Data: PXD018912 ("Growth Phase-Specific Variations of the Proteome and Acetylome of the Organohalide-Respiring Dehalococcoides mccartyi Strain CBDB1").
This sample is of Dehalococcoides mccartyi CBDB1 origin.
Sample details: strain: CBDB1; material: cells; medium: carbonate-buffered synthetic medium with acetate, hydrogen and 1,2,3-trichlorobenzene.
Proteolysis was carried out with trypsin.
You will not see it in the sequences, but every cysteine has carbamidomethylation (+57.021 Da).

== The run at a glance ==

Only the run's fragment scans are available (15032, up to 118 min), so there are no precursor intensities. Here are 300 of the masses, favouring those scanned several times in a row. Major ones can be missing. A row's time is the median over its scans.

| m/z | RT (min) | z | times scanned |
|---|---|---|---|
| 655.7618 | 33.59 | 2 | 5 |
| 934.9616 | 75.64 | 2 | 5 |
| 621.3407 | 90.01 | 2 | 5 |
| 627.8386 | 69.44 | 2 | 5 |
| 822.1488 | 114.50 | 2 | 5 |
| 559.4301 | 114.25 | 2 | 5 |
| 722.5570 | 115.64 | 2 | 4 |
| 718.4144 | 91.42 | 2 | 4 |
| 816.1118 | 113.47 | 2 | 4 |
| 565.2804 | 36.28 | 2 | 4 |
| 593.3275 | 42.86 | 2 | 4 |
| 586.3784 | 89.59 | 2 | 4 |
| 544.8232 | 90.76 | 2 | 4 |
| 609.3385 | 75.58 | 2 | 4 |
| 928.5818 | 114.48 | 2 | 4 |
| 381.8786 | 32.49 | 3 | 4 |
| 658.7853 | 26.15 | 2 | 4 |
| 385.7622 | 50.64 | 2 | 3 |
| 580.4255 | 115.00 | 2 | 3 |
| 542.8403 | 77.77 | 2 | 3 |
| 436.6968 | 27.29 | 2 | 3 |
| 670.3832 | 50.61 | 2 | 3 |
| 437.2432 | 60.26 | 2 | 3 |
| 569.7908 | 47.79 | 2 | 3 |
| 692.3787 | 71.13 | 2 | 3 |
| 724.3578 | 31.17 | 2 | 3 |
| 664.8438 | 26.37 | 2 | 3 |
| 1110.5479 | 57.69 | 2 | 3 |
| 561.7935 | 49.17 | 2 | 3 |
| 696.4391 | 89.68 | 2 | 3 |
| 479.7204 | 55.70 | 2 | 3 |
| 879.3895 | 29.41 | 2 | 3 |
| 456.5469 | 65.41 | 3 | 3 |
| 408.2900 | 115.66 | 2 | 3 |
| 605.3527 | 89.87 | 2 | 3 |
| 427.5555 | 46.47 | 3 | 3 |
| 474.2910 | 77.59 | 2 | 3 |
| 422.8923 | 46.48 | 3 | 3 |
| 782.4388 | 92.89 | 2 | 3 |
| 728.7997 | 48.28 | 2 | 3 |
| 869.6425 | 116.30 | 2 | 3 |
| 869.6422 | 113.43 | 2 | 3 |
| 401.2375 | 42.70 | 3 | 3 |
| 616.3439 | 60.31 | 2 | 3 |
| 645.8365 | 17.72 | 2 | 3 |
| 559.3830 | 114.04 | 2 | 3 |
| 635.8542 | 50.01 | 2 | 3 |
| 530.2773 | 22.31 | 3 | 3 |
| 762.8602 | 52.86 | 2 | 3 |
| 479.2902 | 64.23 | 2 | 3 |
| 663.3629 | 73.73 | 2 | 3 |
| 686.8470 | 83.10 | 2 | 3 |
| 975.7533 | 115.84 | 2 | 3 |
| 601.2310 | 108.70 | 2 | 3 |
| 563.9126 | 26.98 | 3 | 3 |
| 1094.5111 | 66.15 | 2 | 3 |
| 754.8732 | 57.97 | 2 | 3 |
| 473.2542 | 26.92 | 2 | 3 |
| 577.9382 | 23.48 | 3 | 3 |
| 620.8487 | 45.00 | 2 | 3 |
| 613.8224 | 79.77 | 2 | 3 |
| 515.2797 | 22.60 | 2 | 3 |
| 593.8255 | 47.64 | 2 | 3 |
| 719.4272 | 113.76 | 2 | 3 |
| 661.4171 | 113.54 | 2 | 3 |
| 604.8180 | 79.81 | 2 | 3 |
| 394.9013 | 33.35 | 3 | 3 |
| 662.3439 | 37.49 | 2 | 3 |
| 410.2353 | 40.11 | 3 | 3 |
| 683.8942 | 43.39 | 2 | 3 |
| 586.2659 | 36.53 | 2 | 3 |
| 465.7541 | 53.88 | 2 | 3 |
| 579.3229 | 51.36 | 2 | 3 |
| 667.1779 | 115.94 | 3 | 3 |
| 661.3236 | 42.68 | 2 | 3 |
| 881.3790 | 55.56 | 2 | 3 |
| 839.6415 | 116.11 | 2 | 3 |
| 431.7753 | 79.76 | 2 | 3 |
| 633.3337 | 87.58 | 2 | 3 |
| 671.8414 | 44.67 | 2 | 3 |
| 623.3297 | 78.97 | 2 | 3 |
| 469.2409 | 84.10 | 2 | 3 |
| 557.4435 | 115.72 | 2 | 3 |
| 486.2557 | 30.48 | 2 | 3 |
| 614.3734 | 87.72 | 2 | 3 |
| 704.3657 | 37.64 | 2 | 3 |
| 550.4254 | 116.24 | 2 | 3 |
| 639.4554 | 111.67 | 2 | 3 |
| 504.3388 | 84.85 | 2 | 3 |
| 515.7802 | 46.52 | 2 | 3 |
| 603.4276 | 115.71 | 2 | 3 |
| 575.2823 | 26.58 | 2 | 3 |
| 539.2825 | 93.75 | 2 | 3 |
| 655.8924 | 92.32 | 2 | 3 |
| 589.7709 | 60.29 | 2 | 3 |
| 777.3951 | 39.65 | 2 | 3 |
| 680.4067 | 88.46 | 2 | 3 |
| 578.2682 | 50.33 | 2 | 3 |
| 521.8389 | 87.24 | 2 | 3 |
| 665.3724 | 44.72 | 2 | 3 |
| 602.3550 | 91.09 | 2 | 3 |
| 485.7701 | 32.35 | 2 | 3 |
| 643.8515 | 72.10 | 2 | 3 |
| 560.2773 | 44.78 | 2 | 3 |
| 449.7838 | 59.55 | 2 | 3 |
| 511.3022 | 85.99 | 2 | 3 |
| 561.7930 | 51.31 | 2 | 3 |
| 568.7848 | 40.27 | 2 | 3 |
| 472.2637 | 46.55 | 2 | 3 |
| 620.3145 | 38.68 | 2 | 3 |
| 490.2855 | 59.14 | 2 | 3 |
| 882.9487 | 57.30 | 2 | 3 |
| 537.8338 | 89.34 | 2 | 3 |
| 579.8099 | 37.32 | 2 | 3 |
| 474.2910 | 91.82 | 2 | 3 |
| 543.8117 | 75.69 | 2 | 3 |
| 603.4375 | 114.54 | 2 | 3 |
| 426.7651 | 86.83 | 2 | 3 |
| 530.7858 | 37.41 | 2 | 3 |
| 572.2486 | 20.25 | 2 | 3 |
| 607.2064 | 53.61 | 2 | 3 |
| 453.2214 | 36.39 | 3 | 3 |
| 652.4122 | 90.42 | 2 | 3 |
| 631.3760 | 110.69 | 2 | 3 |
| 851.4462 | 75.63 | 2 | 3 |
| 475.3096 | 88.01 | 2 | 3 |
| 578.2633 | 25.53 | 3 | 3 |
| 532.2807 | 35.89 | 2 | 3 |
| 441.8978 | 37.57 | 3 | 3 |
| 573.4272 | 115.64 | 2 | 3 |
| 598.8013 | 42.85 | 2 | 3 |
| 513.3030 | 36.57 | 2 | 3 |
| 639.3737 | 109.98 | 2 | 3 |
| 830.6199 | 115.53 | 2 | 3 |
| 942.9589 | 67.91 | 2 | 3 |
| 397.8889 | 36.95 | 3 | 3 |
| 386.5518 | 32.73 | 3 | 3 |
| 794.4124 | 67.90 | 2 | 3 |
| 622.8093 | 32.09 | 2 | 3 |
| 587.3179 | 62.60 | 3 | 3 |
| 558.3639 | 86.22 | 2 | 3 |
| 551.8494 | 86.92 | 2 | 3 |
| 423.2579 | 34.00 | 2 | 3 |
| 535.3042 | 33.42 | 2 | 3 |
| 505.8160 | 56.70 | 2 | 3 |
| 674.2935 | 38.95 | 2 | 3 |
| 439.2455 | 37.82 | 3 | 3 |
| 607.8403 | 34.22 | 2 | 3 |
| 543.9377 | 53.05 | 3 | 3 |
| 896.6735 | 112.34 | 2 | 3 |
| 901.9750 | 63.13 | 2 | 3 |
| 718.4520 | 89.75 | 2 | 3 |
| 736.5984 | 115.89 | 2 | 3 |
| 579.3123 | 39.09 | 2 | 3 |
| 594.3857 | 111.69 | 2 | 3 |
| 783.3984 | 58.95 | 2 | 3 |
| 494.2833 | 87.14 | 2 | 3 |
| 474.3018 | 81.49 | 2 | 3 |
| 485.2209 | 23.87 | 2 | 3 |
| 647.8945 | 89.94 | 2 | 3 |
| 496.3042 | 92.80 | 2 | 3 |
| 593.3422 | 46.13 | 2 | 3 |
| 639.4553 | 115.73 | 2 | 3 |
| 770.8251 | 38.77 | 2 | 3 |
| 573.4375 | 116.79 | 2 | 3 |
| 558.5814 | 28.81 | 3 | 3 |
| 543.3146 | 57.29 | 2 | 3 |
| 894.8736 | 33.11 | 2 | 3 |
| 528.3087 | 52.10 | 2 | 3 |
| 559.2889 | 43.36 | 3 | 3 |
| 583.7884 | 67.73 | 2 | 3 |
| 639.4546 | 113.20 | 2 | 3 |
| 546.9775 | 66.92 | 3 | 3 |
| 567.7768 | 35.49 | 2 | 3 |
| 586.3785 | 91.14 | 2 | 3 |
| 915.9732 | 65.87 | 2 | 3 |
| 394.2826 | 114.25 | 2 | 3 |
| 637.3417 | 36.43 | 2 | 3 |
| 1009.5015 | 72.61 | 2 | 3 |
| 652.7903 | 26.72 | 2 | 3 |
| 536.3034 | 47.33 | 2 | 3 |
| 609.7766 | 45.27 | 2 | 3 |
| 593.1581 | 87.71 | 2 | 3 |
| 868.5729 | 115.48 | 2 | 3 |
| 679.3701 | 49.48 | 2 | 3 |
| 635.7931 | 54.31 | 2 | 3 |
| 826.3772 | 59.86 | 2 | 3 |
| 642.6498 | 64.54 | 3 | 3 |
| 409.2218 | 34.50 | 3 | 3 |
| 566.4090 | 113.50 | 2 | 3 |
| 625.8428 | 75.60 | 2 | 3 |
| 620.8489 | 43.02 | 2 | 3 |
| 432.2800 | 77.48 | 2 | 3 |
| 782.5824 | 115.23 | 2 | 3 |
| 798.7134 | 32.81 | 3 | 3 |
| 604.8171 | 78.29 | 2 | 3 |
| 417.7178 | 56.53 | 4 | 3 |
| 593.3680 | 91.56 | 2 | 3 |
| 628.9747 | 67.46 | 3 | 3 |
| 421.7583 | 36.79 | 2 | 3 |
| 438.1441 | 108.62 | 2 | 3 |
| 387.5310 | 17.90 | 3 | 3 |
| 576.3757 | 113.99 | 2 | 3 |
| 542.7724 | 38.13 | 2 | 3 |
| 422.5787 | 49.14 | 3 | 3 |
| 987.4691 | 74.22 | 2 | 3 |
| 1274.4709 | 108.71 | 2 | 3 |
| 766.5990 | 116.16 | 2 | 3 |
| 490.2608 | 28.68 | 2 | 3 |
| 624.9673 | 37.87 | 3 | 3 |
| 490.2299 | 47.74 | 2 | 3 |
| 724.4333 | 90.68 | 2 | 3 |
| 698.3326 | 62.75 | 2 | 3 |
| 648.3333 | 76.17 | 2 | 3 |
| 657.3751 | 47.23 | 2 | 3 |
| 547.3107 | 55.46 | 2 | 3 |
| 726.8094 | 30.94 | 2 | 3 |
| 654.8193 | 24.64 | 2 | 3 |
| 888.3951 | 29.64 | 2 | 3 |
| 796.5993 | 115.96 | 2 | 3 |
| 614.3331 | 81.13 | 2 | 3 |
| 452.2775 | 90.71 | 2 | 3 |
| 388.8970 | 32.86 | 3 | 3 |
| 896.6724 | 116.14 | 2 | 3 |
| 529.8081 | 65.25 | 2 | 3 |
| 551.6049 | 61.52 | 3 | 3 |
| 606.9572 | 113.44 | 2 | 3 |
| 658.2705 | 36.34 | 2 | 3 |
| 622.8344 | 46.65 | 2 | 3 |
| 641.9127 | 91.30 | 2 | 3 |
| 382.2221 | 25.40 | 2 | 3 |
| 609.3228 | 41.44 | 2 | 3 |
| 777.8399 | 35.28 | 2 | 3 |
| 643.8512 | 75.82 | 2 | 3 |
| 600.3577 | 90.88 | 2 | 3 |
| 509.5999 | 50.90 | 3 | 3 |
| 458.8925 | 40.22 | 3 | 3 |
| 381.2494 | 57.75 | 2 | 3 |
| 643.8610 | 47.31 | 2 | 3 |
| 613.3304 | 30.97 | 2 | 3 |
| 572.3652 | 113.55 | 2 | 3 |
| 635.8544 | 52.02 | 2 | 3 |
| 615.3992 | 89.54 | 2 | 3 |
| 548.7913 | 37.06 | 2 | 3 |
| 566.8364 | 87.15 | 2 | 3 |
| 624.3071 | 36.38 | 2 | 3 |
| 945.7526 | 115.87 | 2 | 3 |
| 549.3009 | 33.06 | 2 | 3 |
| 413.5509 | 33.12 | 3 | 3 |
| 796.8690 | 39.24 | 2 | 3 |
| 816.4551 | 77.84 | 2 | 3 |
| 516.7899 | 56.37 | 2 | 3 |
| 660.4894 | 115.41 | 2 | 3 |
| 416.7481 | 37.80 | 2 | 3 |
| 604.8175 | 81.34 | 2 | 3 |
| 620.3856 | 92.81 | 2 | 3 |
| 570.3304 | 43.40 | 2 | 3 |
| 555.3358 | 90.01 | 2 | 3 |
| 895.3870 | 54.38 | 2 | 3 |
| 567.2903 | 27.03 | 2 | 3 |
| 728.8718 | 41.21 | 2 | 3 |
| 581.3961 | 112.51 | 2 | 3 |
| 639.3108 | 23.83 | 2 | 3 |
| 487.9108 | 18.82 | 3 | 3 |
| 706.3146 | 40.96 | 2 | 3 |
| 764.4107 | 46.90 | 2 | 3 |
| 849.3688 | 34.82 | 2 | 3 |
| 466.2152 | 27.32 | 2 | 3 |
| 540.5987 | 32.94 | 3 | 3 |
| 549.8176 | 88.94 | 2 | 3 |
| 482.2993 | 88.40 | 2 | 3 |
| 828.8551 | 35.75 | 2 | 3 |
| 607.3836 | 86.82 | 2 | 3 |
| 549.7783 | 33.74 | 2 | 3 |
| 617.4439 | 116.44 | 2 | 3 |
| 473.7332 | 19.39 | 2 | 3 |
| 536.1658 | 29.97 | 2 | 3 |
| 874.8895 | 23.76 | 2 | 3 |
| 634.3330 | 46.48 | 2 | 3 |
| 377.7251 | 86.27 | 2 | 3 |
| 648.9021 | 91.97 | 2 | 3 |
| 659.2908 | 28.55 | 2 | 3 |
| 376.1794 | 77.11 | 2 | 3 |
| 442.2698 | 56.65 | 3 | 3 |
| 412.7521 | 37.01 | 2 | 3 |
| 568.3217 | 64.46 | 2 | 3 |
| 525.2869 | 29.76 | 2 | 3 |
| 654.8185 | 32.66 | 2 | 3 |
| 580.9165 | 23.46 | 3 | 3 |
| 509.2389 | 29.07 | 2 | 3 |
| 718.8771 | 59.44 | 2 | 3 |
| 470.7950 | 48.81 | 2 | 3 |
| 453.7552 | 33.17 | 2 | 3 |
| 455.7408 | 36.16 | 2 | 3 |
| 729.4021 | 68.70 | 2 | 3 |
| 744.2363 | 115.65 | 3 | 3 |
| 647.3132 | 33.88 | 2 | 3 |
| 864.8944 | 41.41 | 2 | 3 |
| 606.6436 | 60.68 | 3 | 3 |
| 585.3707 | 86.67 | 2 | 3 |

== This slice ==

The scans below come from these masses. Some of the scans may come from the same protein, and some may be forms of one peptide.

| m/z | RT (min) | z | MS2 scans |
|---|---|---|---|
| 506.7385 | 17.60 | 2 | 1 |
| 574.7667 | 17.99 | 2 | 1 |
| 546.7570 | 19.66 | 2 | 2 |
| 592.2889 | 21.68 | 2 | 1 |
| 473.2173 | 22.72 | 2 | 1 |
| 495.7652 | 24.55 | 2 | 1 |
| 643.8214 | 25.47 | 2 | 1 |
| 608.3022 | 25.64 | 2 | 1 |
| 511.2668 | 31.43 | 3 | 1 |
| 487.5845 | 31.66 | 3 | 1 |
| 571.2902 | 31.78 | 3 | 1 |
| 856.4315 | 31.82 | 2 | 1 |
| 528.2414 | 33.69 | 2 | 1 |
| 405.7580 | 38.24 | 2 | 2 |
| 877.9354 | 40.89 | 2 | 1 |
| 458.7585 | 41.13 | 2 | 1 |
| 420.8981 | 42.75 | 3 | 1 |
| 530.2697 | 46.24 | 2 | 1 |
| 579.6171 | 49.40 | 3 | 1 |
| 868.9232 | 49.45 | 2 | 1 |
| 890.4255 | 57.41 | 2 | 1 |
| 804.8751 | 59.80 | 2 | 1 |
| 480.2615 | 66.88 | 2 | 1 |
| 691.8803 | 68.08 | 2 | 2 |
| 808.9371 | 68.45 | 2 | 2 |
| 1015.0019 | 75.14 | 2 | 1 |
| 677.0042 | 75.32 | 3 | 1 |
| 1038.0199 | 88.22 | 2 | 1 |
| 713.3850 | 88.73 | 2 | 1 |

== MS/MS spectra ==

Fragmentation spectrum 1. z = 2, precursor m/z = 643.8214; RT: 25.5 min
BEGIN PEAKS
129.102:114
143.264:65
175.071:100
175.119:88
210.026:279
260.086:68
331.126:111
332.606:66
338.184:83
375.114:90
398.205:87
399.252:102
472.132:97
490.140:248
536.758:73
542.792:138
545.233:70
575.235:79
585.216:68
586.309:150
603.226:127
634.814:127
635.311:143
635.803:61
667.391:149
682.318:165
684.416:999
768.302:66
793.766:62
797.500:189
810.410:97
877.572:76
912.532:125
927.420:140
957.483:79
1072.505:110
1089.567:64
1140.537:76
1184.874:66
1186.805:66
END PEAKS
Best hit: DSGDDLPARVNK
Match confidence: high, 99%
From: DNA-directed RNA polymerase subunit beta (rpoB, Q3ZX01)
Fragment ions: 684.416 is y6, 797.500 is y7, 399.252 is y7²⁺, 912.532 is y8, 542.792 is y10²⁺, 586.309 is y11²⁺, 260.086 is b3, 375.114 is b4, 490.140 is b5, 603.226 is b6, 927.420 is b9, 1140.537 is b11, 129.102 is y1-H2O, 667.391 is y6-NH3, 472.132 is b5-H2O, 585.216 is b6-H2O, 175.071 is a2, 575.235 is a6, 634.814 is precursor-H2O²⁺, 635.311 is precursor-NH3²⁺

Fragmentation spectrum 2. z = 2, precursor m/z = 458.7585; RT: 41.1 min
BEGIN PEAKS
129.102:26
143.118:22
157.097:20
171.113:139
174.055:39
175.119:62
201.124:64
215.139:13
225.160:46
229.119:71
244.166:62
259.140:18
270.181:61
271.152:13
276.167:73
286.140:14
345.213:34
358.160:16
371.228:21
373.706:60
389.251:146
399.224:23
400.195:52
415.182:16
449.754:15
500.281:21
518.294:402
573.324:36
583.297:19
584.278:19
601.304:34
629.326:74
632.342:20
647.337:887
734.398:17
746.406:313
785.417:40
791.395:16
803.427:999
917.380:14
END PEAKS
Best hit: LGVEEITR
Match confidence: high, 99%
From: DNA-directed RNA polymerase subunit beta (rpoB, Q3ZX01)
Fragment ions: 175.119 is y1, 276.167 is y2, 389.251 is y3, 518.294 is y4, 647.337 is y5, 746.406 is y6, 373.706 is y6²⁺, 803.427 is y7, 171.113 is b2, 270.181 is b3, 399.224 is b4, 259.140 is y2-NH3, 500.281 is y4-H2O, 629.326 is y5-H2O, 785.417 is y7-H2O, 143.118 is a2, 371.228 is a4, 449.754 is precursor-H2O²⁺, 129.102 is int. GV-CO, 157.097 is int. GV, 201.124 is int. VE-CO, 215.139 is int. IT, 229.119 is int. VE, 286.140 is int. GVE, 358.160 is int. VEE, 415.182 is int. GVEE

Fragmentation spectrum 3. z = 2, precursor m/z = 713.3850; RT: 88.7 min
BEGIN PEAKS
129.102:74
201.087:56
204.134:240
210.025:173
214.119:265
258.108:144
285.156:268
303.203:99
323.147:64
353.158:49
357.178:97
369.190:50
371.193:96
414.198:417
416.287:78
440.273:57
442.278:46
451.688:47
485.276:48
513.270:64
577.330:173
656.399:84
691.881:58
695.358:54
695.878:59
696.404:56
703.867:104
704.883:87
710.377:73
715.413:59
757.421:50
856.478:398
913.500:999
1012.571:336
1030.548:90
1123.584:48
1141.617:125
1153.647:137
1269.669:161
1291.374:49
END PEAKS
Best hit: [+43.0058]-IGAEVGPDDILVGK
Match confidence: fairly high, 85%
Also possible: something unlisted (very low, 15%)
From: DNA-directed RNA polymerase subunit beta (rpoB, Q3ZX01)
Fragment ions: 204.134 is y2, 303.203 is y3, 416.287 is y4, 856.478 is y8, 913.500 is y9, 1012.571 is y10, 1141.617 is y11, 1269.669 is y13, 214.119 is b2, 285.156 is b3, 414.198 is b4, 513.270 is b5, 129.102 is a1, 485.276 is a5, 201.087 is int. AE, 258.108 is int. GAE, 357.178 is int. GAEV

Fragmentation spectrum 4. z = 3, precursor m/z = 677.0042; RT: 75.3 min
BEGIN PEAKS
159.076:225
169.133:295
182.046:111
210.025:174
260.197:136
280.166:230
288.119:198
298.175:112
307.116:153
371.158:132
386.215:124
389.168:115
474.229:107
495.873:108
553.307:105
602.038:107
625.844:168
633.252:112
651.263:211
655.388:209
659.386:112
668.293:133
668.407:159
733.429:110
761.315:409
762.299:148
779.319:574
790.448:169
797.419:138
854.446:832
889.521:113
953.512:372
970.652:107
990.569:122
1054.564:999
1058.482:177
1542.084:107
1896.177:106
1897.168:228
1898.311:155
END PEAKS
Best hit: TGETFDQPVTVGNM[+15.9949]YILK
Match confidence: high, 99%
From: DNA-directed RNA polymerase subunit beta (rpoB, Q3ZX01)
Fragment ions: 260.197 is y2, 797.419 is y6, 854.446 is y7, 953.512 is y8, 1054.564 is y9, 625.844 is y11²⁺, 159.076 is b2, 288.119 is b3, 389.168 is b4, 651.263 is b6, 779.319 is b7, 733.429 is y6-CH4SO, 790.448 is y7-CH4SO, 371.158 is b4-H2O, 633.252 is b6-H2O, 761.315 is b7-H2O, 762.299 is b7-NH3, 1058.482 is b10-H2O, 280.166 is int. PVT-H2O, 298.175 is int. PVT

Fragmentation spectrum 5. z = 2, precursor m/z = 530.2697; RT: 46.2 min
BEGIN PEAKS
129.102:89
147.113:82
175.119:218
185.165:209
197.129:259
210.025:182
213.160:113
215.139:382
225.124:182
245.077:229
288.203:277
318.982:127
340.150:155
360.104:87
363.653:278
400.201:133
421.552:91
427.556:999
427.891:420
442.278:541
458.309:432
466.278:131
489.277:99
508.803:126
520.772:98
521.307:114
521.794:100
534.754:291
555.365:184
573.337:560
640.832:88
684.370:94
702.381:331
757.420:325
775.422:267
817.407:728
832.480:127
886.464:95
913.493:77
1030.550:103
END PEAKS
Best hit: ELDEDGIIR
Match confidence: high, 99%
From: DNA-directed RNA polymerase subunit beta (rpoB, Q3ZX01)
Fragment ions: 175.119 is y1, 288.203 is y2, 458.309 is y4, 573.337 is y5, 702.381 is y6, 817.407 is y7, 684.370 is y6-H2O, 400.201 is y7-H2O²⁺, 225.124 is b2-H2O, 340.150 is b3-H2O, 215.139 is a2, 360.104 is int. DED

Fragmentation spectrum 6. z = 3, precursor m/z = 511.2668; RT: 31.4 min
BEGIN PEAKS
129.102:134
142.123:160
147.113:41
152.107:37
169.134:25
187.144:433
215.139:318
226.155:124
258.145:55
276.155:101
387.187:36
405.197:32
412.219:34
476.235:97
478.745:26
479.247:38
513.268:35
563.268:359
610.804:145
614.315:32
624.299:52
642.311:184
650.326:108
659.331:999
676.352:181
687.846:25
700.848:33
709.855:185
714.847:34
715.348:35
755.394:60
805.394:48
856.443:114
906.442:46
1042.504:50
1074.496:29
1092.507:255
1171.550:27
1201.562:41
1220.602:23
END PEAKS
Best hit: ITPKGETELSAEEK
Match confidence: high, 99%
From: DNA-directed RNA polymerase subunit beta (rpoB, Q3ZX01)
Fragment ions: 147.113 is y1, 276.155 is y2, 405.197 is y3, 476.235 is y4, 563.268 is y5, 676.352 is y6, 805.394 is y7, 906.442 is y8, 1092.507 is y10, 1220.602 is y11, 610.804 is y11²⁺, 659.331 is y12²⁺, 709.855 is y13²⁺, 215.139 is b2, 856.443 is b8, 129.102 is y1-H2O, 258.145 is y2-H2O, 387.187 is y3-H2O, 1074.496 is y10-H2O, 650.326 is y12-H2O²⁺, 700.848 is y13-H2O²⁺, 187.144 is a2, 226.155 is int. PK, 412.219 is int. PKGE, 513.268 is int. PKGET, 642.311 is int. PKGETE

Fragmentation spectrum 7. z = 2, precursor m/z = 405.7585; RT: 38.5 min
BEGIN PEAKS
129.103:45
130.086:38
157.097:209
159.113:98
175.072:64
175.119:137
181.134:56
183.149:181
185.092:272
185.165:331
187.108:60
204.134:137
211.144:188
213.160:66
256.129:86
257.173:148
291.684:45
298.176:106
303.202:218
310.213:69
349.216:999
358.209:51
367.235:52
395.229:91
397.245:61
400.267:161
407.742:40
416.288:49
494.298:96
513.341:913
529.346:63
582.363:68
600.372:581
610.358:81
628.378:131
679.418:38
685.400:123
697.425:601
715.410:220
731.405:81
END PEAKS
Best hit: LPSPIVGK
Match confidence: high, 99%
From: DNA-directed RNA polymerase subunit beta (rpoB, Q3ZX01)
Fragment ions: 204.134 is y2, 303.202 is y3, 416.288 is y4, 513.341 is y5, 257.173 is y5²⁺, 600.372 is y6, 697.425 is y7, 349.216 is y7²⁺, 211.144 is b2, 298.176 is b3, 395.229 is b4, 129.103 is y1-H2O, 130.086 is y1-NH3, 187.108 is y2-NH3, 582.363 is y6-H2O, 291.684 is y6-H2O²⁺, 679.418 is y7-H2O, 183.149 is a2, 367.235 is a4, 397.245 is precursor-NH3²⁺, 157.097 is int. VG, 185.092 is int. PS, 185.165 is int. IV-CO, 213.160 is int. IV, 310.213 is int. PIV, 494.298 is int. PSPIV

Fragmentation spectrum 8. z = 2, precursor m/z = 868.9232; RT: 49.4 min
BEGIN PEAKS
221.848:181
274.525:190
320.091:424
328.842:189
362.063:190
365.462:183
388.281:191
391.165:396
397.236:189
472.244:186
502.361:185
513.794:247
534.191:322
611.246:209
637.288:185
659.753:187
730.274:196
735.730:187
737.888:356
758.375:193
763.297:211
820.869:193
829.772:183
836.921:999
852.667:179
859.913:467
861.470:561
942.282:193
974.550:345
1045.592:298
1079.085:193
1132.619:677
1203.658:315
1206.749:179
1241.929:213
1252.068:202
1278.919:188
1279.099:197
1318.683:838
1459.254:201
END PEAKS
Best hit: DM[+15.9949]GVDASALSGAELEKK
Match confidence: high, 99%
From: DNA-directed RNA polymerase subunit beta (rpoB, Q3ZX01)
Fragment ions: 861.470 is y8, 974.550 is y9, 1045.592 is y10, 1132.619 is y11, 1203.658 is y12, 1318.683 is y13, 737.888 is y15²⁺, 320.091 is b3, 534.191 is b5, 763.297 is b8, 836.921 is precursor-CH4SO²⁺, 859.913 is precursor-H2O²⁺

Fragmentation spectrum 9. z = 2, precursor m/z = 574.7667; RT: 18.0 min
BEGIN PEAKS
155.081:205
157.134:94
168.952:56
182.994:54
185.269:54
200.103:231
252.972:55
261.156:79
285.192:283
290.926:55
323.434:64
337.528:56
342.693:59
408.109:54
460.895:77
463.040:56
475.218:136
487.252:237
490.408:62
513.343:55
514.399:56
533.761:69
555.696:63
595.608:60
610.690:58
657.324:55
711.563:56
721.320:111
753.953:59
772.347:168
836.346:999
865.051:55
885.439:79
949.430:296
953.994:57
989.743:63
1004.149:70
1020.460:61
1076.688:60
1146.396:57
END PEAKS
Best hit: AGAIDM[+15.9949]SPENK
Match confidence: high, 99%
From: DNA-directed RNA polymerase subunit beta (rpoB, Q3ZX01)
Fragment ions: 261.156 is y2, 487.252 is y4, 721.320 is y6, 836.346 is y7, 949.430 is y8, 475.218 is y8²⁺, 1020.460 is y9, 200.103 is b3, 657.324 is y6-CH4SO, 772.347 is y7-CH4SO

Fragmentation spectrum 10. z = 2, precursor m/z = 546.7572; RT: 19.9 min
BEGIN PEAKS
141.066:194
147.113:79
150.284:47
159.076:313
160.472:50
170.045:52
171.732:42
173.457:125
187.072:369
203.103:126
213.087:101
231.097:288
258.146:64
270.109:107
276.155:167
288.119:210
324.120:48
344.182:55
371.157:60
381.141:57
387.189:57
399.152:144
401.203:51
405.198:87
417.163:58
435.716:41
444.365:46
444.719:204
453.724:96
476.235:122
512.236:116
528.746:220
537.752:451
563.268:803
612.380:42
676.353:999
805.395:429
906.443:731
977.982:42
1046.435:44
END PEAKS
Compared with scan 6, the neutral mass is about 439.28 Da lighter. The peaks in common include that scan's y1, y2, y3, y4, y5, y6, y7 and y8. Moved by the same mass: that scan's b8 to 417.163 (b4 here).
Best hit: GETELSAEEK
Match confidence: high, 99%
From: DNA-directed RNA polymerase subunit beta (rpoB, Q3ZX01)
Fragment ions: 147.113 is y1, 276.155 is y2, 405.198 is y3, 476.235 is y4, 563.268 is y5, 676.353 is y6, 805.395 is y7, 906.443 is y8, 453.724 is y8²⁺, 187.072 is b2, 288.119 is b3, 417.163 is b4, 258.146 is y2-H2O, 387.189 is y3-H2O, 444.719 is y8-H2O²⁺, 270.109 is b3-H2O, 399.152 is b4-H2O, 512.236 is b5-H2O, 159.076 is a2, 537.752 is precursor-H2O²⁺, 203.103 is int. ET-CO, 213.087 is int. ET-H2O, 231.097 is int. ET, 344.182 is int. TEL, 401.203 is int. ELSA

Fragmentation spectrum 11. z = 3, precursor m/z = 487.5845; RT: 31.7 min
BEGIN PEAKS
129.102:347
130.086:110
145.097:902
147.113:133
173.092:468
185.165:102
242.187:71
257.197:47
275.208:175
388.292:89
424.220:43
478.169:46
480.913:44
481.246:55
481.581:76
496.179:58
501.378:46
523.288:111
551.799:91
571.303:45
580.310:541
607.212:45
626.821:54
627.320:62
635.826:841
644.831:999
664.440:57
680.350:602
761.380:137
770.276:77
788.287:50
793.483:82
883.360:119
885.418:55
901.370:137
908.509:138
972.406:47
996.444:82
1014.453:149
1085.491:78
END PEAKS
Best hit: TAEGGHDEYLLKK
Match confidence: high, 99%
From: DNA-directed RNA polymerase subunit beta (rpoB, Q3ZX01)
Fragment ions: 147.113 is y1, 275.208 is y2, 388.292 is y3, 501.378 is y4, 664.440 is y5, 793.483 is y6, 908.509 is y7, 523.288 is y8²⁺, 551.799 is y9²⁺, 580.310 is y10²⁺, 644.831 is y11²⁺, 680.350 is y12²⁺, 173.092 is b2, 129.102 is y1-H2O, 130.086 is y1-NH3, 257.197 is y2-H2O, 571.303 is y10-H2O²⁺, 635.826 is y11-H2O²⁺, 145.097 is a2, 481.581 is precursor-H2O³⁺, 242.187 is int. LK

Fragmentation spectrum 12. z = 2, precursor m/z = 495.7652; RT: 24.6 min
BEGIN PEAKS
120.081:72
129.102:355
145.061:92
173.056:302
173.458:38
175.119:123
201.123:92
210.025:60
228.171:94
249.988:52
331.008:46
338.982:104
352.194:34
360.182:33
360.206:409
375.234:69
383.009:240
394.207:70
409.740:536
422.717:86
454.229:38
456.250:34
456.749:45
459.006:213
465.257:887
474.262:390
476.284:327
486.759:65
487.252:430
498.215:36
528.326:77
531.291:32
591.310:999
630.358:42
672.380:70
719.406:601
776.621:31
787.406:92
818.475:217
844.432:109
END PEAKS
Best hit: [+43.0058]-EVKDTSLR
Match confidence: fairly high, 90%
From: DNA-directed RNA polymerase subunit beta (rpoB, Q3ZX01)
Fragment ions: 175.119 is y1, 375.234 is y3, 476.284 is y4, 591.310 is y5, 719.406 is y6, 360.206 is y6²⁺, 818.475 is y7, 409.740 is y7²⁺, 173.056 is b1, 498.215 is b4-NH3, 145.061 is a1, 486.759 is precursor-H2O²⁺, 487.252 is precursor-NH3²⁺, 201.123 is int. SL, 228.171 is int. VK

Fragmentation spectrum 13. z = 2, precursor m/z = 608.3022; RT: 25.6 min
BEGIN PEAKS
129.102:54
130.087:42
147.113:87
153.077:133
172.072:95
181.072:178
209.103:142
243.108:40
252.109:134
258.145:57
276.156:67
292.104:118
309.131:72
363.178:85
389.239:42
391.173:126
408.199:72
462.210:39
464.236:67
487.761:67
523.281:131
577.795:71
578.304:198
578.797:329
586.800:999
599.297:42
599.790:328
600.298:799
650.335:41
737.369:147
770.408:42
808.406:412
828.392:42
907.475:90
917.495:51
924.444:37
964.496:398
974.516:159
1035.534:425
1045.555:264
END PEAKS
Best hit: [+43.0058]-HAGVASSVTSEK
Match confidence: fairly high, 90%
From: DNA-directed RNA polymerase subunit beta (rpoB, Q3ZX01)
Fragment ions: 147.113 is y1, 276.156 is y2, 464.236 is y4, 650.335 is y6, 737.369 is y7, 808.406 is y8, 907.475 is y9, 964.496 is y10, 1035.534 is y11, 181.072 is b1, 252.109 is b2, 309.131 is b3, 408.199 is b4, 129.102 is y1-H2O, 130.087 is y1-NH3, 258.145 is y2-H2O, 153.077 is a1, 599.297 is precursor-H2O²⁺, 599.790 is precursor-NH3²⁺

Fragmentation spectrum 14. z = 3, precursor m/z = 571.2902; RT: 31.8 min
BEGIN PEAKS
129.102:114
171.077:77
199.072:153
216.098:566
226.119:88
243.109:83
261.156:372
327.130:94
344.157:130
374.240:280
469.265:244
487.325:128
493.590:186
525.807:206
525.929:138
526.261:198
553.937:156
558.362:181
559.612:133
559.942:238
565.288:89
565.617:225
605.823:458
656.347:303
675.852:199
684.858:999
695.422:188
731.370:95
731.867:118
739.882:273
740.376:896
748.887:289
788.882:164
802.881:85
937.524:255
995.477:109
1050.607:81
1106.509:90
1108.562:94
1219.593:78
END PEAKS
Best hit: TNQGTCINQHAIINK
Match confidence: high, 99%
From: DNA-directed RNA polymerase subunit beta (rpoB, Q3ZX01)
Fragment ions: 261.156 is y2, 374.240 is y3, 487.325 is y4, 558.362 is y5, 695.422 is y6, 937.524 is y8, 469.265 is y8²⁺, 1050.607 is y9, 525.807 is y9²⁺, 605.823 is y10²⁺, 656.347 is y11²⁺, 684.858 is y12²⁺, 748.887 is y13²⁺, 216.098 is b2, 344.157 is b3, 129.102 is y1-H2O, 675.852 is y12-H2O²⁺, 739.882 is y13-H2O²⁺, 740.376 is y13-NH3²⁺, 199.072 is b2-NH3, 327.130 is b3-NH3, 565.288 is precursor-H2O³⁺, 565.617 is precursor-NH3³⁺, 243.109 is int. NQ

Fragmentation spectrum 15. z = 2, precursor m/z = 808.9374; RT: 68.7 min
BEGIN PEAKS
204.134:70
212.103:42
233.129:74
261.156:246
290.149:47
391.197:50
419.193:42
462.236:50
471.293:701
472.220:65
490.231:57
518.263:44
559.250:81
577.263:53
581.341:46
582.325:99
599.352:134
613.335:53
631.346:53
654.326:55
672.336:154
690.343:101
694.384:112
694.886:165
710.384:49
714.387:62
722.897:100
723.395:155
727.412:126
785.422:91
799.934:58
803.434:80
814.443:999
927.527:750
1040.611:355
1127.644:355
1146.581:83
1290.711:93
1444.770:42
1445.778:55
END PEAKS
Best hit: ATGPYSLISQQPLGGK
Match confidence: high, 99%
From: DNA-directed RNA polymerase subunit beta (rpoB, Q3ZX01)
Fragment ions: 204.134 is y2, 261.156 is y3, 471.293 is y5, 599.352 is y6, 727.412 is y7, 814.443 is y8, 927.527 is y9, 1040.611 is y10, 1127.644 is y11, 1290.711 is y12, 694.384 is y13²⁺, 1444.770 is y14, 722.897 is y14²⁺, 490.231 is b5, 577.263 is b6, 690.343 is b7, 803.434 is b8, 1146.581 is b11, 582.325 is y6-NH3, 710.384 is y7-NH3, 714.387 is y14-NH3²⁺, 212.103 is b3-H2O, 472.220 is b5-H2O, 559.250 is b6-H2O, 672.336 is b7-H2O, 785.422 is b8-H2O, 462.236 is a5, 799.934 is precursor-H2O²⁺, 419.193 is int. TGPY, 694.886 is y13²⁺ M+1, 723.395 is y14²⁺ M+1, 1445.778 is y14 M+1

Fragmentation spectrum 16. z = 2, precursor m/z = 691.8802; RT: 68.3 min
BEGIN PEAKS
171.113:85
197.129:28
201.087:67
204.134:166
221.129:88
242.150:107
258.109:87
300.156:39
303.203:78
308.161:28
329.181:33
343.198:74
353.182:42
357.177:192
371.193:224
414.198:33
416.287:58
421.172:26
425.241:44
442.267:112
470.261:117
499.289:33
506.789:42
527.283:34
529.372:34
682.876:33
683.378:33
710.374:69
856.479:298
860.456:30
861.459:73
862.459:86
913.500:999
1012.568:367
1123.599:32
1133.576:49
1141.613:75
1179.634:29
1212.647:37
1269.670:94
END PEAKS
Compared with scan 3, the neutral mass is about 43.01 Da lighter. Shared peaks include scan 3's y2, y3, y4, y8, y9, y10, y11 and y13. Shifted by that mass: scan 3's b2 to 171.113, b3 to 242.150, b4 to 371.193, b5 to 470.261.
Best hit: IGAEVGPDDILVGK
Match confidence: high, 99%
From: DNA-directed RNA polymerase subunit beta (rpoB, Q3ZX01)
Fragment ions: 204.134 is y2, 303.203 is y3, 416.287 is y4, 529.372 is y5, 856.479 is y8, 913.500 is y9, 1012.568 is y10, 506.789 is y10²⁺, 1141.613 is y11, 1212.647 is y12, 1269.670 is y13, 171.113 is b2, 242.150 is b3, 371.193 is b4, 470.261 is b5, 527.283 is b6, 1179.634 is b12, 1123.599 is y11-H2O, 353.182 is b4-H2O, 343.198 is a4, 442.267 is a5, 499.289 is a6, 682.876 is precursor-H2O²⁺, 201.087 is int. AE, 258.109 is int. GAE, 300.156 is int. AEV, 357.177 is int. GAEV, 683.378 is precursor-H2O²⁺ M+1

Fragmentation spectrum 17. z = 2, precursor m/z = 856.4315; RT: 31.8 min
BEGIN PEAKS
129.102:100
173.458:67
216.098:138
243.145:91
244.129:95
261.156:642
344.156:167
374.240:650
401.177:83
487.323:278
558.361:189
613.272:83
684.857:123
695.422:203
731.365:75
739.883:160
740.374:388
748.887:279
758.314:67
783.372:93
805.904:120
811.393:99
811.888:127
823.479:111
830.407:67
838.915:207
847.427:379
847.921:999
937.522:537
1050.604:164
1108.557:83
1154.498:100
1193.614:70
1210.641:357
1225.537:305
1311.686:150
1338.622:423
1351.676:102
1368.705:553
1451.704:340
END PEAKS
Same neutral mass as scan 14, at another charge and at about the same time. Shared peaks include scan 14's y3, y4, y5, y6, y8, y9, y12²⁺ and y13²⁺.
Best hit: TNQGTCINQHAIINK
Match confidence: high, 99%
From: DNA-directed RNA polymerase subunit beta (rpoB, Q3ZX01)
Fragment ions: 261.156 is y2, 374.240 is y3, 487.323 is y4, 558.361 is y5, 695.422 is y6, 823.479 is y7, 937.522 is y8, 1050.604 is y9, 1210.641 is y10, 1311.686 is y11, 1368.705 is y12, 684.857 is y12²⁺, 748.887 is y13²⁺, 805.904 is y14²⁺, 216.098 is b2, 344.156 is b3, 401.177 is b4, 1154.498 is b10, 1225.537 is b11, 613.272 is b11²⁺, 1338.622 is b12, 1451.704 is b13, 783.372 is b14²⁺, 129.102 is y1-H2O, 243.145 is y2-H2O, 244.129 is y2-NH3, 1193.614 is y10-NH3, 1351.676 is y12-NH3, 739.883 is y13-H2O²⁺, 740.374 is y13-NH3²⁺, 758.314 is b7-NH3, 847.427 is precursor-H2O²⁺, 847.921 is precursor-NH3²⁺

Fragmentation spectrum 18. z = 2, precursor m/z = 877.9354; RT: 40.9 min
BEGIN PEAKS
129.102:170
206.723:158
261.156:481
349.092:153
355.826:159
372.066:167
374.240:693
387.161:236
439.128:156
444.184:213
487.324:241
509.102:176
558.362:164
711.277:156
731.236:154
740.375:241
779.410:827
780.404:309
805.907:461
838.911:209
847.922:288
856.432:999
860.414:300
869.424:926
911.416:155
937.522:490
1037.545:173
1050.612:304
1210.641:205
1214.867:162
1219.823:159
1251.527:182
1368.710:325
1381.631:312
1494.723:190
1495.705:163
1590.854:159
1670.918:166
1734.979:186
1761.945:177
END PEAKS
Relative to scan 14, the neutral mass is about 43.01 Da heavier. Shared peaks include scan 14's y2, y3, y4, y5, y8 and y9. Shifted by that mass: scan 14's b3 to 387.161.
Best hit: [+43.0058]-TNQGTCINQHAIINK
Match confidence: fairly high, 85%
Also possible: something unlisted (very low, 15%)
From: DNA-directed RNA polymerase subunit beta (rpoB, Q3ZX01)
Fragment ions: 261.156 is y2, 374.240 is y3, 487.324 is y4, 558.362 is y5, 937.522 is y8, 1050.612 is y9, 1210.641 is y10, 1368.710 is y12, 805.907 is y14²⁺, 387.161 is b3, 444.184 is b4, 1381.631 is b12, 1494.723 is b13, 129.102 is y1-H2O, 740.375 is y13-NH3²⁺, 1251.527 is b11-NH3, 869.424 is precursor-NH3²⁺

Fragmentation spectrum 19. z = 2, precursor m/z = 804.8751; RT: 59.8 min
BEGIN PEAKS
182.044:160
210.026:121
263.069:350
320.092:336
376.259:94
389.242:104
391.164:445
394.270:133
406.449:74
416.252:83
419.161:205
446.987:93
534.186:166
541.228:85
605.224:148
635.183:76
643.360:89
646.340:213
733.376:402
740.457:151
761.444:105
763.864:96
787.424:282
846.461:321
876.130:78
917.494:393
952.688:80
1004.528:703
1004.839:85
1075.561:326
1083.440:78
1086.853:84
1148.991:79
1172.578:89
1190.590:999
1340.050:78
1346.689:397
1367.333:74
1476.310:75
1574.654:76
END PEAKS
Against scan 8, the neutral mass is about 128.10 Da lighter. Shared peaks include scan 8's b3 and b5. Shifted by that mass: that scan's y8 to 733.376 (y7 here), y9 to 846.461 (y8 here), y10 to 917.494 (y9 here), y11 to 1004.528 (y10 here), y12 to 1075.561 (y11 here).
Best hit: DM[+15.9949]GVDASALSGAELEK
Match confidence: high, 99%
From: DNA-directed RNA polymerase subunit beta (rpoB, Q3ZX01)
Fragment ions: 389.242 is y3, 646.340 is y6, 733.376 is y7, 846.461 is y8, 917.494 is y9, 1004.528 is y10, 1075.561 is y11, 1190.590 is y12, 1346.689 is y14, 263.069 is b2, 320.092 is b3, 419.161 is b4, 534.186 is b5, 605.224 is b6, 1172.578 is y12-H2O, 541.228 is b6-CH4SO, 391.164 is a4

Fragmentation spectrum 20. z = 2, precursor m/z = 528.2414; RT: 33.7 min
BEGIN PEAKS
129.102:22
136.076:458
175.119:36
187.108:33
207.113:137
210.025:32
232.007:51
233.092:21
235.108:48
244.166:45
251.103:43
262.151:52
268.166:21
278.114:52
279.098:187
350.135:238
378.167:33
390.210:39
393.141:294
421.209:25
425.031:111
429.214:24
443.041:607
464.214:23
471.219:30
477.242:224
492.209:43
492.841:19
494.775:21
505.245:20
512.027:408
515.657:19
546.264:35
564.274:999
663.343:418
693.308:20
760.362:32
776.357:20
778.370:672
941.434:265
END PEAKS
Best hit: [+43.0058]-AYDVSSQSR
Match confidence: fairly high, 85%
Also possible: something unlisted (very low, 15%)
From: DNA-directed RNA polymerase subunit beta (rpoB, Q3ZX01)
Fragment ions: 175.119 is y1, 262.151 is y2, 390.210 is y3, 477.242 is y4, 564.274 is y5, 663.343 is y6, 778.370 is y7, 941.434 is y8, 471.219 is y8²⁺, 278.114 is b2, 393.141 is b3, 492.209 is b4, 546.264 is y5-H2O, 760.362 is y7-H2O, 464.214 is a4, 187.108 is int. VS, 251.103 is int. YD-CO, 279.098 is int. YD, 378.167 is int. YDV, 136.076 is imm. Y

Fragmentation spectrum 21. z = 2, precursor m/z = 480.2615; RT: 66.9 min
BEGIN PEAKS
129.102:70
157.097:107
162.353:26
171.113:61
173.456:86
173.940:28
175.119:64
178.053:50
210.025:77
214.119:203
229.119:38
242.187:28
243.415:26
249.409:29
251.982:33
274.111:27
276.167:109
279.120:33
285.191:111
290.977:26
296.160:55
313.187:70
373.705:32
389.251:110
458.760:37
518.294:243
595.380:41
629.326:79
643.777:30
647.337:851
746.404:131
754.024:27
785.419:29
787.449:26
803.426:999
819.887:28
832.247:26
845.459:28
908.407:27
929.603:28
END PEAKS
Compared with scan 2, this peptide measures about 43.01 Da heavier. Recurring here: scan 2's y1, y2, y3, y4, y5, y6, y6²⁺ and y7. Moved by the same mass: scan 2's b2 to 214.119, b3 to 313.187.
Best hit: [+43.0058]-LGVEEITR
Match confidence: medium, 80%
Also possible: something unlisted (very low, 20%)
From: DNA-directed RNA polymerase subunit beta (rpoB, Q3ZX01), if the peptide is right
Fragment ions: 175.119 is y1, 276.167 is y2, 389.251 is y3, 518.294 is y4, 647.337 is y5, 746.404 is y6, 373.705 is y6²⁺, 803.426 is y7, 157.097 is b1, 214.119 is b2, 313.187 is b3, 629.326 is y5-H2O, 129.102 is a1, 285.191 is a3, 229.119 is int. VE

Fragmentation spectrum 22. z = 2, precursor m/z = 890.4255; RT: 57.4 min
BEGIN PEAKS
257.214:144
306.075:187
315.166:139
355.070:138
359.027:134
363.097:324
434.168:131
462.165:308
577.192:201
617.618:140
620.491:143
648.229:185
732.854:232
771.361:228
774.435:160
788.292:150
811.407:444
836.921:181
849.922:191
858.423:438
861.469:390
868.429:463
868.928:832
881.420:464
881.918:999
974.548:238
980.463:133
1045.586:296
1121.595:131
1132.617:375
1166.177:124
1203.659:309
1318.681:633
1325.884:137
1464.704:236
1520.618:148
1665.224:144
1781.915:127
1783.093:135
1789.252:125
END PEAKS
Relative to scan 8, this peptide measures about 43.00 Da heavier. The peaks in common include that scan's y8, y9, y10, y11, y12 and y13. Shifted by that mass: scan 8's b3 to 363.097, b5 to 577.192.
Best hit: [+43.0058]-DM[+15.9949]GVDASALSGAELEKK
Match confidence: fairly high, 85%
Also possible: something unlisted (very low, 15%)
From: DNA-directed RNA polymerase subunit beta (rpoB, Q3ZX01)
Fragment ions: 774.435 is y7, 861.469 is y8, 974.548 is y9, 1045.586 is y10, 1132.617 is y11, 1203.659 is y12, 1318.681 is y13, 811.407 is y16²⁺, 306.075 is b2, 363.097 is b3, 462.165 is b4, 577.192 is b5, 648.229 is b6, 788.292 is b8-H2O, 434.168 is a4, 858.423 is precursor-CH4SO²⁺, 881.420 is precursor-H2O²⁺, 881.918 is precursor-NH3²⁺

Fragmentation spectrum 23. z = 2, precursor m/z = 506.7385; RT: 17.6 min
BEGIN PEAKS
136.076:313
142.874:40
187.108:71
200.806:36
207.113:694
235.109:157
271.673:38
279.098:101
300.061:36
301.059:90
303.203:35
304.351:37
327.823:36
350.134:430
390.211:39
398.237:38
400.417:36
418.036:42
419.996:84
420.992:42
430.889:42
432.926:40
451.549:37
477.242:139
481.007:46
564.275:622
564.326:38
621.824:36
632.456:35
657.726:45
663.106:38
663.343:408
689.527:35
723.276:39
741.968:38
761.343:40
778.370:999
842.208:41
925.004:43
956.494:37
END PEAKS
Against scan 20, the neutral mass is about 43.01 Da lighter. The peaks in common include that scan's y3, y4, y5, y6 and y7. Moved by the same mass: that scan's b2 to 235.109, b3 to 350.134.
Best hit: AYDVSSQSR
Match confidence: high, 99%
From: DNA-directed RNA polymerase subunit beta (rpoB, Q3ZX01)
Fragment ions: 390.211 is y3, 477.242 is y4, 564.275 is y5, 663.343 is y6, 778.370 is y7, 235.109 is b2, 350.134 is b3, 761.343 is y7-NH3, 207.113 is a2, 187.108 is int. VS, 279.098 is int. YD, 136.076 is imm. Y

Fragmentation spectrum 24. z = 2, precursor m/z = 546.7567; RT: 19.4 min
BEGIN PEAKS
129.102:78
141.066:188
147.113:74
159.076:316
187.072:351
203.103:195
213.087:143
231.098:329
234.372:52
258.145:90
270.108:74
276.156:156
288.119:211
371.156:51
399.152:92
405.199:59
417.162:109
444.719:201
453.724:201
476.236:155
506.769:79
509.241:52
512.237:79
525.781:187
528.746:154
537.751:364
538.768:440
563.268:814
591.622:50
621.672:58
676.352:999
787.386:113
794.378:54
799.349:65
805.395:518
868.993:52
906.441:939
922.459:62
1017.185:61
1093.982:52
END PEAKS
The same precursor as scan 10. Recurring here: scan 10's y2, y3, y4, y5, y6, y7, y8 and y8²⁺.
Best hit: GETELSAEEK
Match confidence: high, 99%
From: DNA-directed RNA polymerase subunit beta (rpoB, Q3ZX01)
Fragment ions: 147.113 is y1, 276.156 is y2, 405.199 is y3, 476.236 is y4, 563.268 is y5, 676.352 is y6, 805.395 is y7, 906.441 is y8, 453.724 is y8²⁺, 187.072 is b2, 288.119 is b3, 417.162 is b4, 129.102 is y1-H2O, 258.145 is y2-H2O, 787.386 is y7-H2O, 444.719 is y8-H2O²⁺, 509.241 is y9-H2O²⁺, 270.108 is b3-H2O, 399.152 is b4-H2O, 512.237 is b5-H2O, 799.349 is b8-H2O, 159.076 is a2, 537.751 is precursor-H2O²⁺, 203.103 is int. ET-CO, 213.087 is int. ET-H2O, 231.098 is int. ET

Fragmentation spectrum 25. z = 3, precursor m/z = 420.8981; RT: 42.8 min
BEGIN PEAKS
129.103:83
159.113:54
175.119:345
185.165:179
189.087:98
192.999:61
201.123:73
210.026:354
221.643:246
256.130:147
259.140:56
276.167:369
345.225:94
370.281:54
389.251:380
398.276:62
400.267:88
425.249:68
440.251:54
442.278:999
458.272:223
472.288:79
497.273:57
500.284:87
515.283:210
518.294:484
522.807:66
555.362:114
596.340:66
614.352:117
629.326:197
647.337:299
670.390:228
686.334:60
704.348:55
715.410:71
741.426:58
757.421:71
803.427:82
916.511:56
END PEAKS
Against scan 2, the neutral mass is about 344.17 Da heavier. The peaks in common include scan 2's y1, y2, y3, y4, y5 and y7. Moved by the same mass: that scan's b2 to 515.283 (b5 here), b3 to 614.352 (b6 here).
Best hit: DTKLGVEEITR
Match confidence: high, 99%
From: DNA-directed RNA polymerase subunit beta (rpoB, Q3ZX01)
Fragment ions: 175.119 is y1, 276.167 is y2, 389.251 is y3, 518.294 is y4, 647.337 is y5, 803.427 is y7, 916.511 is y8, 522.807 is y9²⁺, 515.283 is b5, 614.352 is b6, 259.140 is y2-NH3, 500.284 is y4-H2O, 629.326 is y5-H2O, 440.251 is b4-H2O, 497.273 is b5-H2O, 596.340 is b6-H2O, 189.087 is a2, 398.276 is int. KLGV

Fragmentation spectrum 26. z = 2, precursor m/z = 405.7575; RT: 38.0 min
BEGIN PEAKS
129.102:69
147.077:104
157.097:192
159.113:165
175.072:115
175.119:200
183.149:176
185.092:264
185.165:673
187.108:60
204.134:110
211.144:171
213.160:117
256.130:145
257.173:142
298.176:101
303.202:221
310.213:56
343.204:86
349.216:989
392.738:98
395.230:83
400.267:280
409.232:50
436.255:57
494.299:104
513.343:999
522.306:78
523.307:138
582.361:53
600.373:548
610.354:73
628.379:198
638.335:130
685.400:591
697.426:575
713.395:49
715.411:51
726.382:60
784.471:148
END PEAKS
The same precursor as scan 7. The peaks in common include scan 7's b4, y2, y3, y5, y5²⁺, y6, y7 and y7²⁺.
Best hit: LPSPIVGK
Match confidence: high, 99%
From: DNA-directed RNA polymerase subunit beta (rpoB, Q3ZX01)
Fragment ions: 204.134 is y2, 303.202 is y3, 513.343 is y5, 257.173 is y5²⁺, 600.373 is y6, 697.426 is y7, 349.216 is y7²⁺, 211.144 is b2, 298.176 is b3, 395.230 is b4, 129.102 is y1-H2O, 187.108 is y2-NH3, 582.361 is y6-H2O, 183.149 is a2, 157.097 is int. VG, 185.092 is int. PS, 185.165 is int. IV-CO, 213.160 is int. IV, 310.213 is int. PIV, 494.299 is int. PSPIV

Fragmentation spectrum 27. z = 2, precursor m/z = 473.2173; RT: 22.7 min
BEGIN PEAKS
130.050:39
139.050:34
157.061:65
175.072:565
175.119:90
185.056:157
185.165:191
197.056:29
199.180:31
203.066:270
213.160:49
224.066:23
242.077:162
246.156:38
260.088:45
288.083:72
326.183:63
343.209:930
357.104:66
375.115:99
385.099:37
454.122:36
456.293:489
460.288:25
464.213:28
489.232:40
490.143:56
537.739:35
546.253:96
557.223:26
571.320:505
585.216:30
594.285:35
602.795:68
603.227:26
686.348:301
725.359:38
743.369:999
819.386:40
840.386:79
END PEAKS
Compared with scan 1, the neutral mass is about 341.21 Da lighter. Shared peaks include that scan's b3, b4, b5 and b6. Moved by the same mass: scan 1's y6 to 343.209 (y3 here), y7 to 456.293 (y4 here), y8 to 571.320 (y5 here).
Best hit: DSGDDLPAR
Match confidence: high, 99%
From: DNA-directed RNA polymerase subunit beta (rpoB, Q3ZX01)
Fragment ions: 175.119 is y1, 246.156 is y2, 343.209 is y3, 456.293 is y4, 571.320 is y5, 686.348 is y6, 743.369 is y7, 203.066 is b2, 260.088 is b3, 375.115 is b4, 490.143 is b5, 603.227 is b6, 326.183 is y3-NH3, 725.359 is y7-H2O, 185.056 is b2-H2O, 242.077 is b3-H2O, 357.104 is b4-H2O, 585.216 is b6-H2O, 175.072 is a2, 464.213 is precursor-H2O²⁺, 288.083 is int. GDD

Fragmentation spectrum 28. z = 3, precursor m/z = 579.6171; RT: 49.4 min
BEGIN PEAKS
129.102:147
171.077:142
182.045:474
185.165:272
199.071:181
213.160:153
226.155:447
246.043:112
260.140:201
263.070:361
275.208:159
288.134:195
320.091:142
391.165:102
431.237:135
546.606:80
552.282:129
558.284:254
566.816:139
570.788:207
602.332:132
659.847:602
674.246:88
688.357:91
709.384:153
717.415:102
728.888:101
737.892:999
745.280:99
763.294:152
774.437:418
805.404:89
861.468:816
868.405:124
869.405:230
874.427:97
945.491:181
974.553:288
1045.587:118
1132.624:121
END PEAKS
Same neutral mass as scan 8, at another charge and at about the same time. Shared peaks include that scan's b3, b8, y8, y9, y10, y11 and y15²⁺.
Best hit: DM[+15.9949]GVDASALSGAELEKK
Match confidence: high, 99%
From: DNA-directed RNA polymerase subunit beta (rpoB, Q3ZX01)
Fragment ions: 275.208 is y2, 717.415 is y6, 774.437 is y7, 861.468 is y8, 431.237 is y8²⁺, 974.553 is y9, 1045.587 is y10, 1132.624 is y11, 566.816 is y11²⁺, 602.332 is y12²⁺, 659.847 is y13²⁺, 709.384 is y14²⁺, 737.892 is y15²⁺, 263.070 is b2, 320.091 is b3, 763.294 is b8, 129.102 is y1-H2O, 728.888 is y15-H2O²⁺, 199.071 is b2-CH4SO, 674.246 is b7-H2O, 745.280 is b8-H2O, 558.284 is precursor-CH4SO³⁺

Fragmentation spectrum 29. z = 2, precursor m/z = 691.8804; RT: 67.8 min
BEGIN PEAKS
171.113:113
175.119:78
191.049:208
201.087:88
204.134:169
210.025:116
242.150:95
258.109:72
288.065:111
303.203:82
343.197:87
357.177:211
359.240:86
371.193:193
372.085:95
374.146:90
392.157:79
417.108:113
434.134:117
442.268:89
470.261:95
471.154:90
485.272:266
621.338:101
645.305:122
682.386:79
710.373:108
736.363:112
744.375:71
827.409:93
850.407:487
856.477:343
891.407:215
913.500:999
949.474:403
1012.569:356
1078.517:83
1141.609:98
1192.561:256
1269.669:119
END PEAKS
The same precursor as scan 16. The peaks in common include scan 16's b5, y2, y3, y8, y9, y10, y11 and y13.
Best hit: IGAEVGPDDILVGK
Match confidence: high, 99%
From: DNA-directed RNA polymerase subunit beta (rpoB, Q3ZX01)
Fragment ions: 204.134 is y2, 303.203 is y3, 856.477 is y8, 913.500 is y9, 1012.569 is y10, 1141.609 is y11, 1269.669 is y13, 171.113 is b2, 242.150 is b3, 371.193 is b4, 470.261 is b5, 343.197 is a4, 442.268 is a5, 201.087 is int. AE, 258.109 is int. GAE, 357.177 is int. GAEV

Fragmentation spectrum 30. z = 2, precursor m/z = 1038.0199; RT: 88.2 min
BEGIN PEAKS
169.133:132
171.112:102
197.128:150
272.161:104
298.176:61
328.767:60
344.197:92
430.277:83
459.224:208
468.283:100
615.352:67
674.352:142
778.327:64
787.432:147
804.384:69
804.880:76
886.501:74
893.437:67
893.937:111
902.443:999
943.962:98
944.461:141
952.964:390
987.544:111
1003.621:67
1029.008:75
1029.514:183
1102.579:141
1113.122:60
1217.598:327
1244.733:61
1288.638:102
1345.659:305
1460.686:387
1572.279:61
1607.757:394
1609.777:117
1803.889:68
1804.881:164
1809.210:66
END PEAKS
Best hit: VATPVFDGADDTVIEDALAR
Match confidence: high, 99%
From: DNA-directed RNA polymerase subunit beta (rpoB, Q3ZX01)
Fragment ions: 430.277 is y4, 674.352 is y6, 787.432 is y7, 886.501 is y8, 987.544 is y9, 1102.579 is y10, 1217.598 is y11, 1288.638 is y12, 1345.659 is y13, 1460.686 is y14, 1607.757 is y15, 804.384 is y15²⁺, 1803.889 is y17, 902.443 is y17²⁺, 952.964 is y18²⁺, 171.112 is b2, 272.161 is b3, 468.283 is b5, 615.352 is b6, 893.437 is y17-H2O²⁺, 893.937 is y17-NH3²⁺, 943.962 is y18-H2O²⁺, 944.461 is y18-NH3²⁺, 1029.008 is precursor-H2O²⁺, 1029.514 is precursor-NH3²⁺, 169.133 is int. PV-CO, 197.128 is int. PV, 298.176 is int. TPV, 344.197 is int. PVF, 459.224 is int. PVFD, 804.880 is y15²⁺ M+1

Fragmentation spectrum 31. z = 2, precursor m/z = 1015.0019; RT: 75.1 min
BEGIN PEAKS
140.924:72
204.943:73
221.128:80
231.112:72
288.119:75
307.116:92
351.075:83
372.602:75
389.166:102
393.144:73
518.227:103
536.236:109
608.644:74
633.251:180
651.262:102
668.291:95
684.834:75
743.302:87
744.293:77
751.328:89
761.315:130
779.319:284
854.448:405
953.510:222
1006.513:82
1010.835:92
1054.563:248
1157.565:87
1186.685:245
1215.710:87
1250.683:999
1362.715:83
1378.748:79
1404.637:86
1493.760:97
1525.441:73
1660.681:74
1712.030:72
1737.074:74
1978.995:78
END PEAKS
Same neutral mass as scan 4, in a different charge state and at about the same time. Recurring here: scan 4's b3, b4, b6, b7, y7, y8 and y9.
Best hit: TGETFDQPVTVGNM[+15.9949]YILK
Match confidence: fairly high, 90%
From: DNA-directed RNA polymerase subunit beta (rpoB, Q3ZX01)
Fragment ions: 854.448 is y7, 953.510 is y8, 1054.563 is y9, 1250.683 is y11, 1378.748 is y12, 1493.760 is y13, 288.119 is b3, 389.166 is b4, 536.236 is b5, 651.262 is b6, 779.319 is b7, 1186.685 is y11-CH4SO, 518.227 is b5-H2O, 633.251 is b6-H2O, 761.315 is b7-H2O, 1157.565 is b11-H2O, 751.328 is a7

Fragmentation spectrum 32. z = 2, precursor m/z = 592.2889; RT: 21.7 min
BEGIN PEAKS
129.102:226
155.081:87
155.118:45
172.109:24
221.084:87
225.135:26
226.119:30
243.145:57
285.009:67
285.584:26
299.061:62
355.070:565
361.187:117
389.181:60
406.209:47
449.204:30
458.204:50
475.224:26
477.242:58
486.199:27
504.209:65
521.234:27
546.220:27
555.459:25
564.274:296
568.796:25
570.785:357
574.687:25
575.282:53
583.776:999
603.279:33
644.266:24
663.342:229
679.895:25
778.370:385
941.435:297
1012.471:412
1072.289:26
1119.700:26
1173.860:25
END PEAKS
Against scan 20, this peptide measures about 128.10 Da heavier. Recurring here: that scan's y4, y5, y6, y7 and y8. Shifted by that mass: that scan's b2 to 406.209 (b3 here), b3 to 521.234 (b4 here).
Best hit: [+43.0058]-KAYDVSSQSR
Match confidence: fairly high, 90%
From: DNA-directed RNA polymerase subunit beta (rpoB, Q3ZX01)
Fragment ions: 477.242 is y4, 564.274 is y5, 663.342 is y6, 778.370 is y7, 941.435 is y8, 1012.471 is y9, 172.109 is b1, 243.145 is b2, 406.209 is b3, 521.234 is b4, 225.135 is b2-H2O, 226.119 is b2-NH3, 389.181 is b3-NH3, 504.209 is b4-NH3, 603.279 is b5-NH3, 583.776 is precursor-NH3²⁺, 449.204 is int. AYDV

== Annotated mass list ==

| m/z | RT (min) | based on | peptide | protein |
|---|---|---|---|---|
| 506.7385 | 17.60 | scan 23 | AYDVSSQSR | rpoB |
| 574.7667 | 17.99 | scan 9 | AGAIDM[+15.9949]SPENK | rpoB |
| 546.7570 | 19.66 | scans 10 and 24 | GETELSAEEK | rpoB |
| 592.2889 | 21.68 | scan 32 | [+43.0058]-KAYDVSSQSR | rpoB |
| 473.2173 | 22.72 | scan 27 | DSGDDLPAR | rpoB |
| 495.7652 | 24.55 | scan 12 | [+43.0058]-EVKDTSLR | rpoB |
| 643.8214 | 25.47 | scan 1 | DSGDDLPARVNK | rpoB |
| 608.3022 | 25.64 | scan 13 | [+43.0058]-HAGVASSVTSEK | rpoB |
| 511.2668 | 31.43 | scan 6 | ITPKGETELSAEEK | rpoB |
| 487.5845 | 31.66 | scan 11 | TAEGGHDEYLLKK | rpoB |
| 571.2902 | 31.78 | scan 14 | TNQGTCINQHAIINK | rpoB |
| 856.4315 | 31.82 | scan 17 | TNQGTCINQHAIINK | rpoB |
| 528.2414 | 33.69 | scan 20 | [+43.0058]-AYDVSSQSR | rpoB |
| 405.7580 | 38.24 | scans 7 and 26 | LPSPIVGK | rpoB |
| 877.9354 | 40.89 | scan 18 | [+43.0058]-TNQGTCINQHAIINK | rpoB |
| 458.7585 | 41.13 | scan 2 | LGVEEITR | rpoB |
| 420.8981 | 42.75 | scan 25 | DTKLGVEEITR | rpoB |
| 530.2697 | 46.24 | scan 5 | ELDEDGIIR | rpoB |
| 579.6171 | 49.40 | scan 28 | DM[+15.9949]GVDASALSGAELEKK | rpoB |
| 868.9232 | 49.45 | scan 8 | DM[+15.9949]GVDASALSGAELEKK | rpoB |
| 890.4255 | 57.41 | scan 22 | [+43.0058]-DM[+15.9949]GVDASALSGAELEKK | rpoB |
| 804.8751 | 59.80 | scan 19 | DM[+15.9949]GVDASALSGAELEK | rpoB |
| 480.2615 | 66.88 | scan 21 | [+43.0058]-LGVEEITR (uncertain) | rpoB, if the peptide is right |
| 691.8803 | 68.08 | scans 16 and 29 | IGAEVGPDDILVGK | rpoB |
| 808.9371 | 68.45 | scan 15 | ATGPYSLISQQPLGGK | rpoB |
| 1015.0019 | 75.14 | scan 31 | TGETFDQPVTVGNM[+15.9949]YILK | rpoB |
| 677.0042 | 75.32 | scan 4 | TGETFDQPVTVGNM[+15.9949]YILK | rpoB |
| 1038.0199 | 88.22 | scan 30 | VATPVFDGADDTVIEDALAR | rpoB |
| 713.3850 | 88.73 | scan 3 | [+43.0058]-IGAEVGPDDILVGK | rpoB |

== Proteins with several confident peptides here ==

- Scans 1, 2, 3, 4, 5, 6, 7, 8, 9, 10, 11, 12, 13, 14, 15, 16, 17, 18, 19, 20, 22, 23, 24, 25, 26, 27, 28, 29, 30, 31 and 32: 21 peptides of DNA-directed RNA polymerase subunit beta (rpoB, Q3ZX01). These scans cover residues 655-666, 671-683, 687-701, 770-780, 792-828, 840-847, 865-876, 956-975, 982-992, 1035-1068, 1076-1093 and 1106-1121 of its 1273 residues. Scan 21 may belong here too.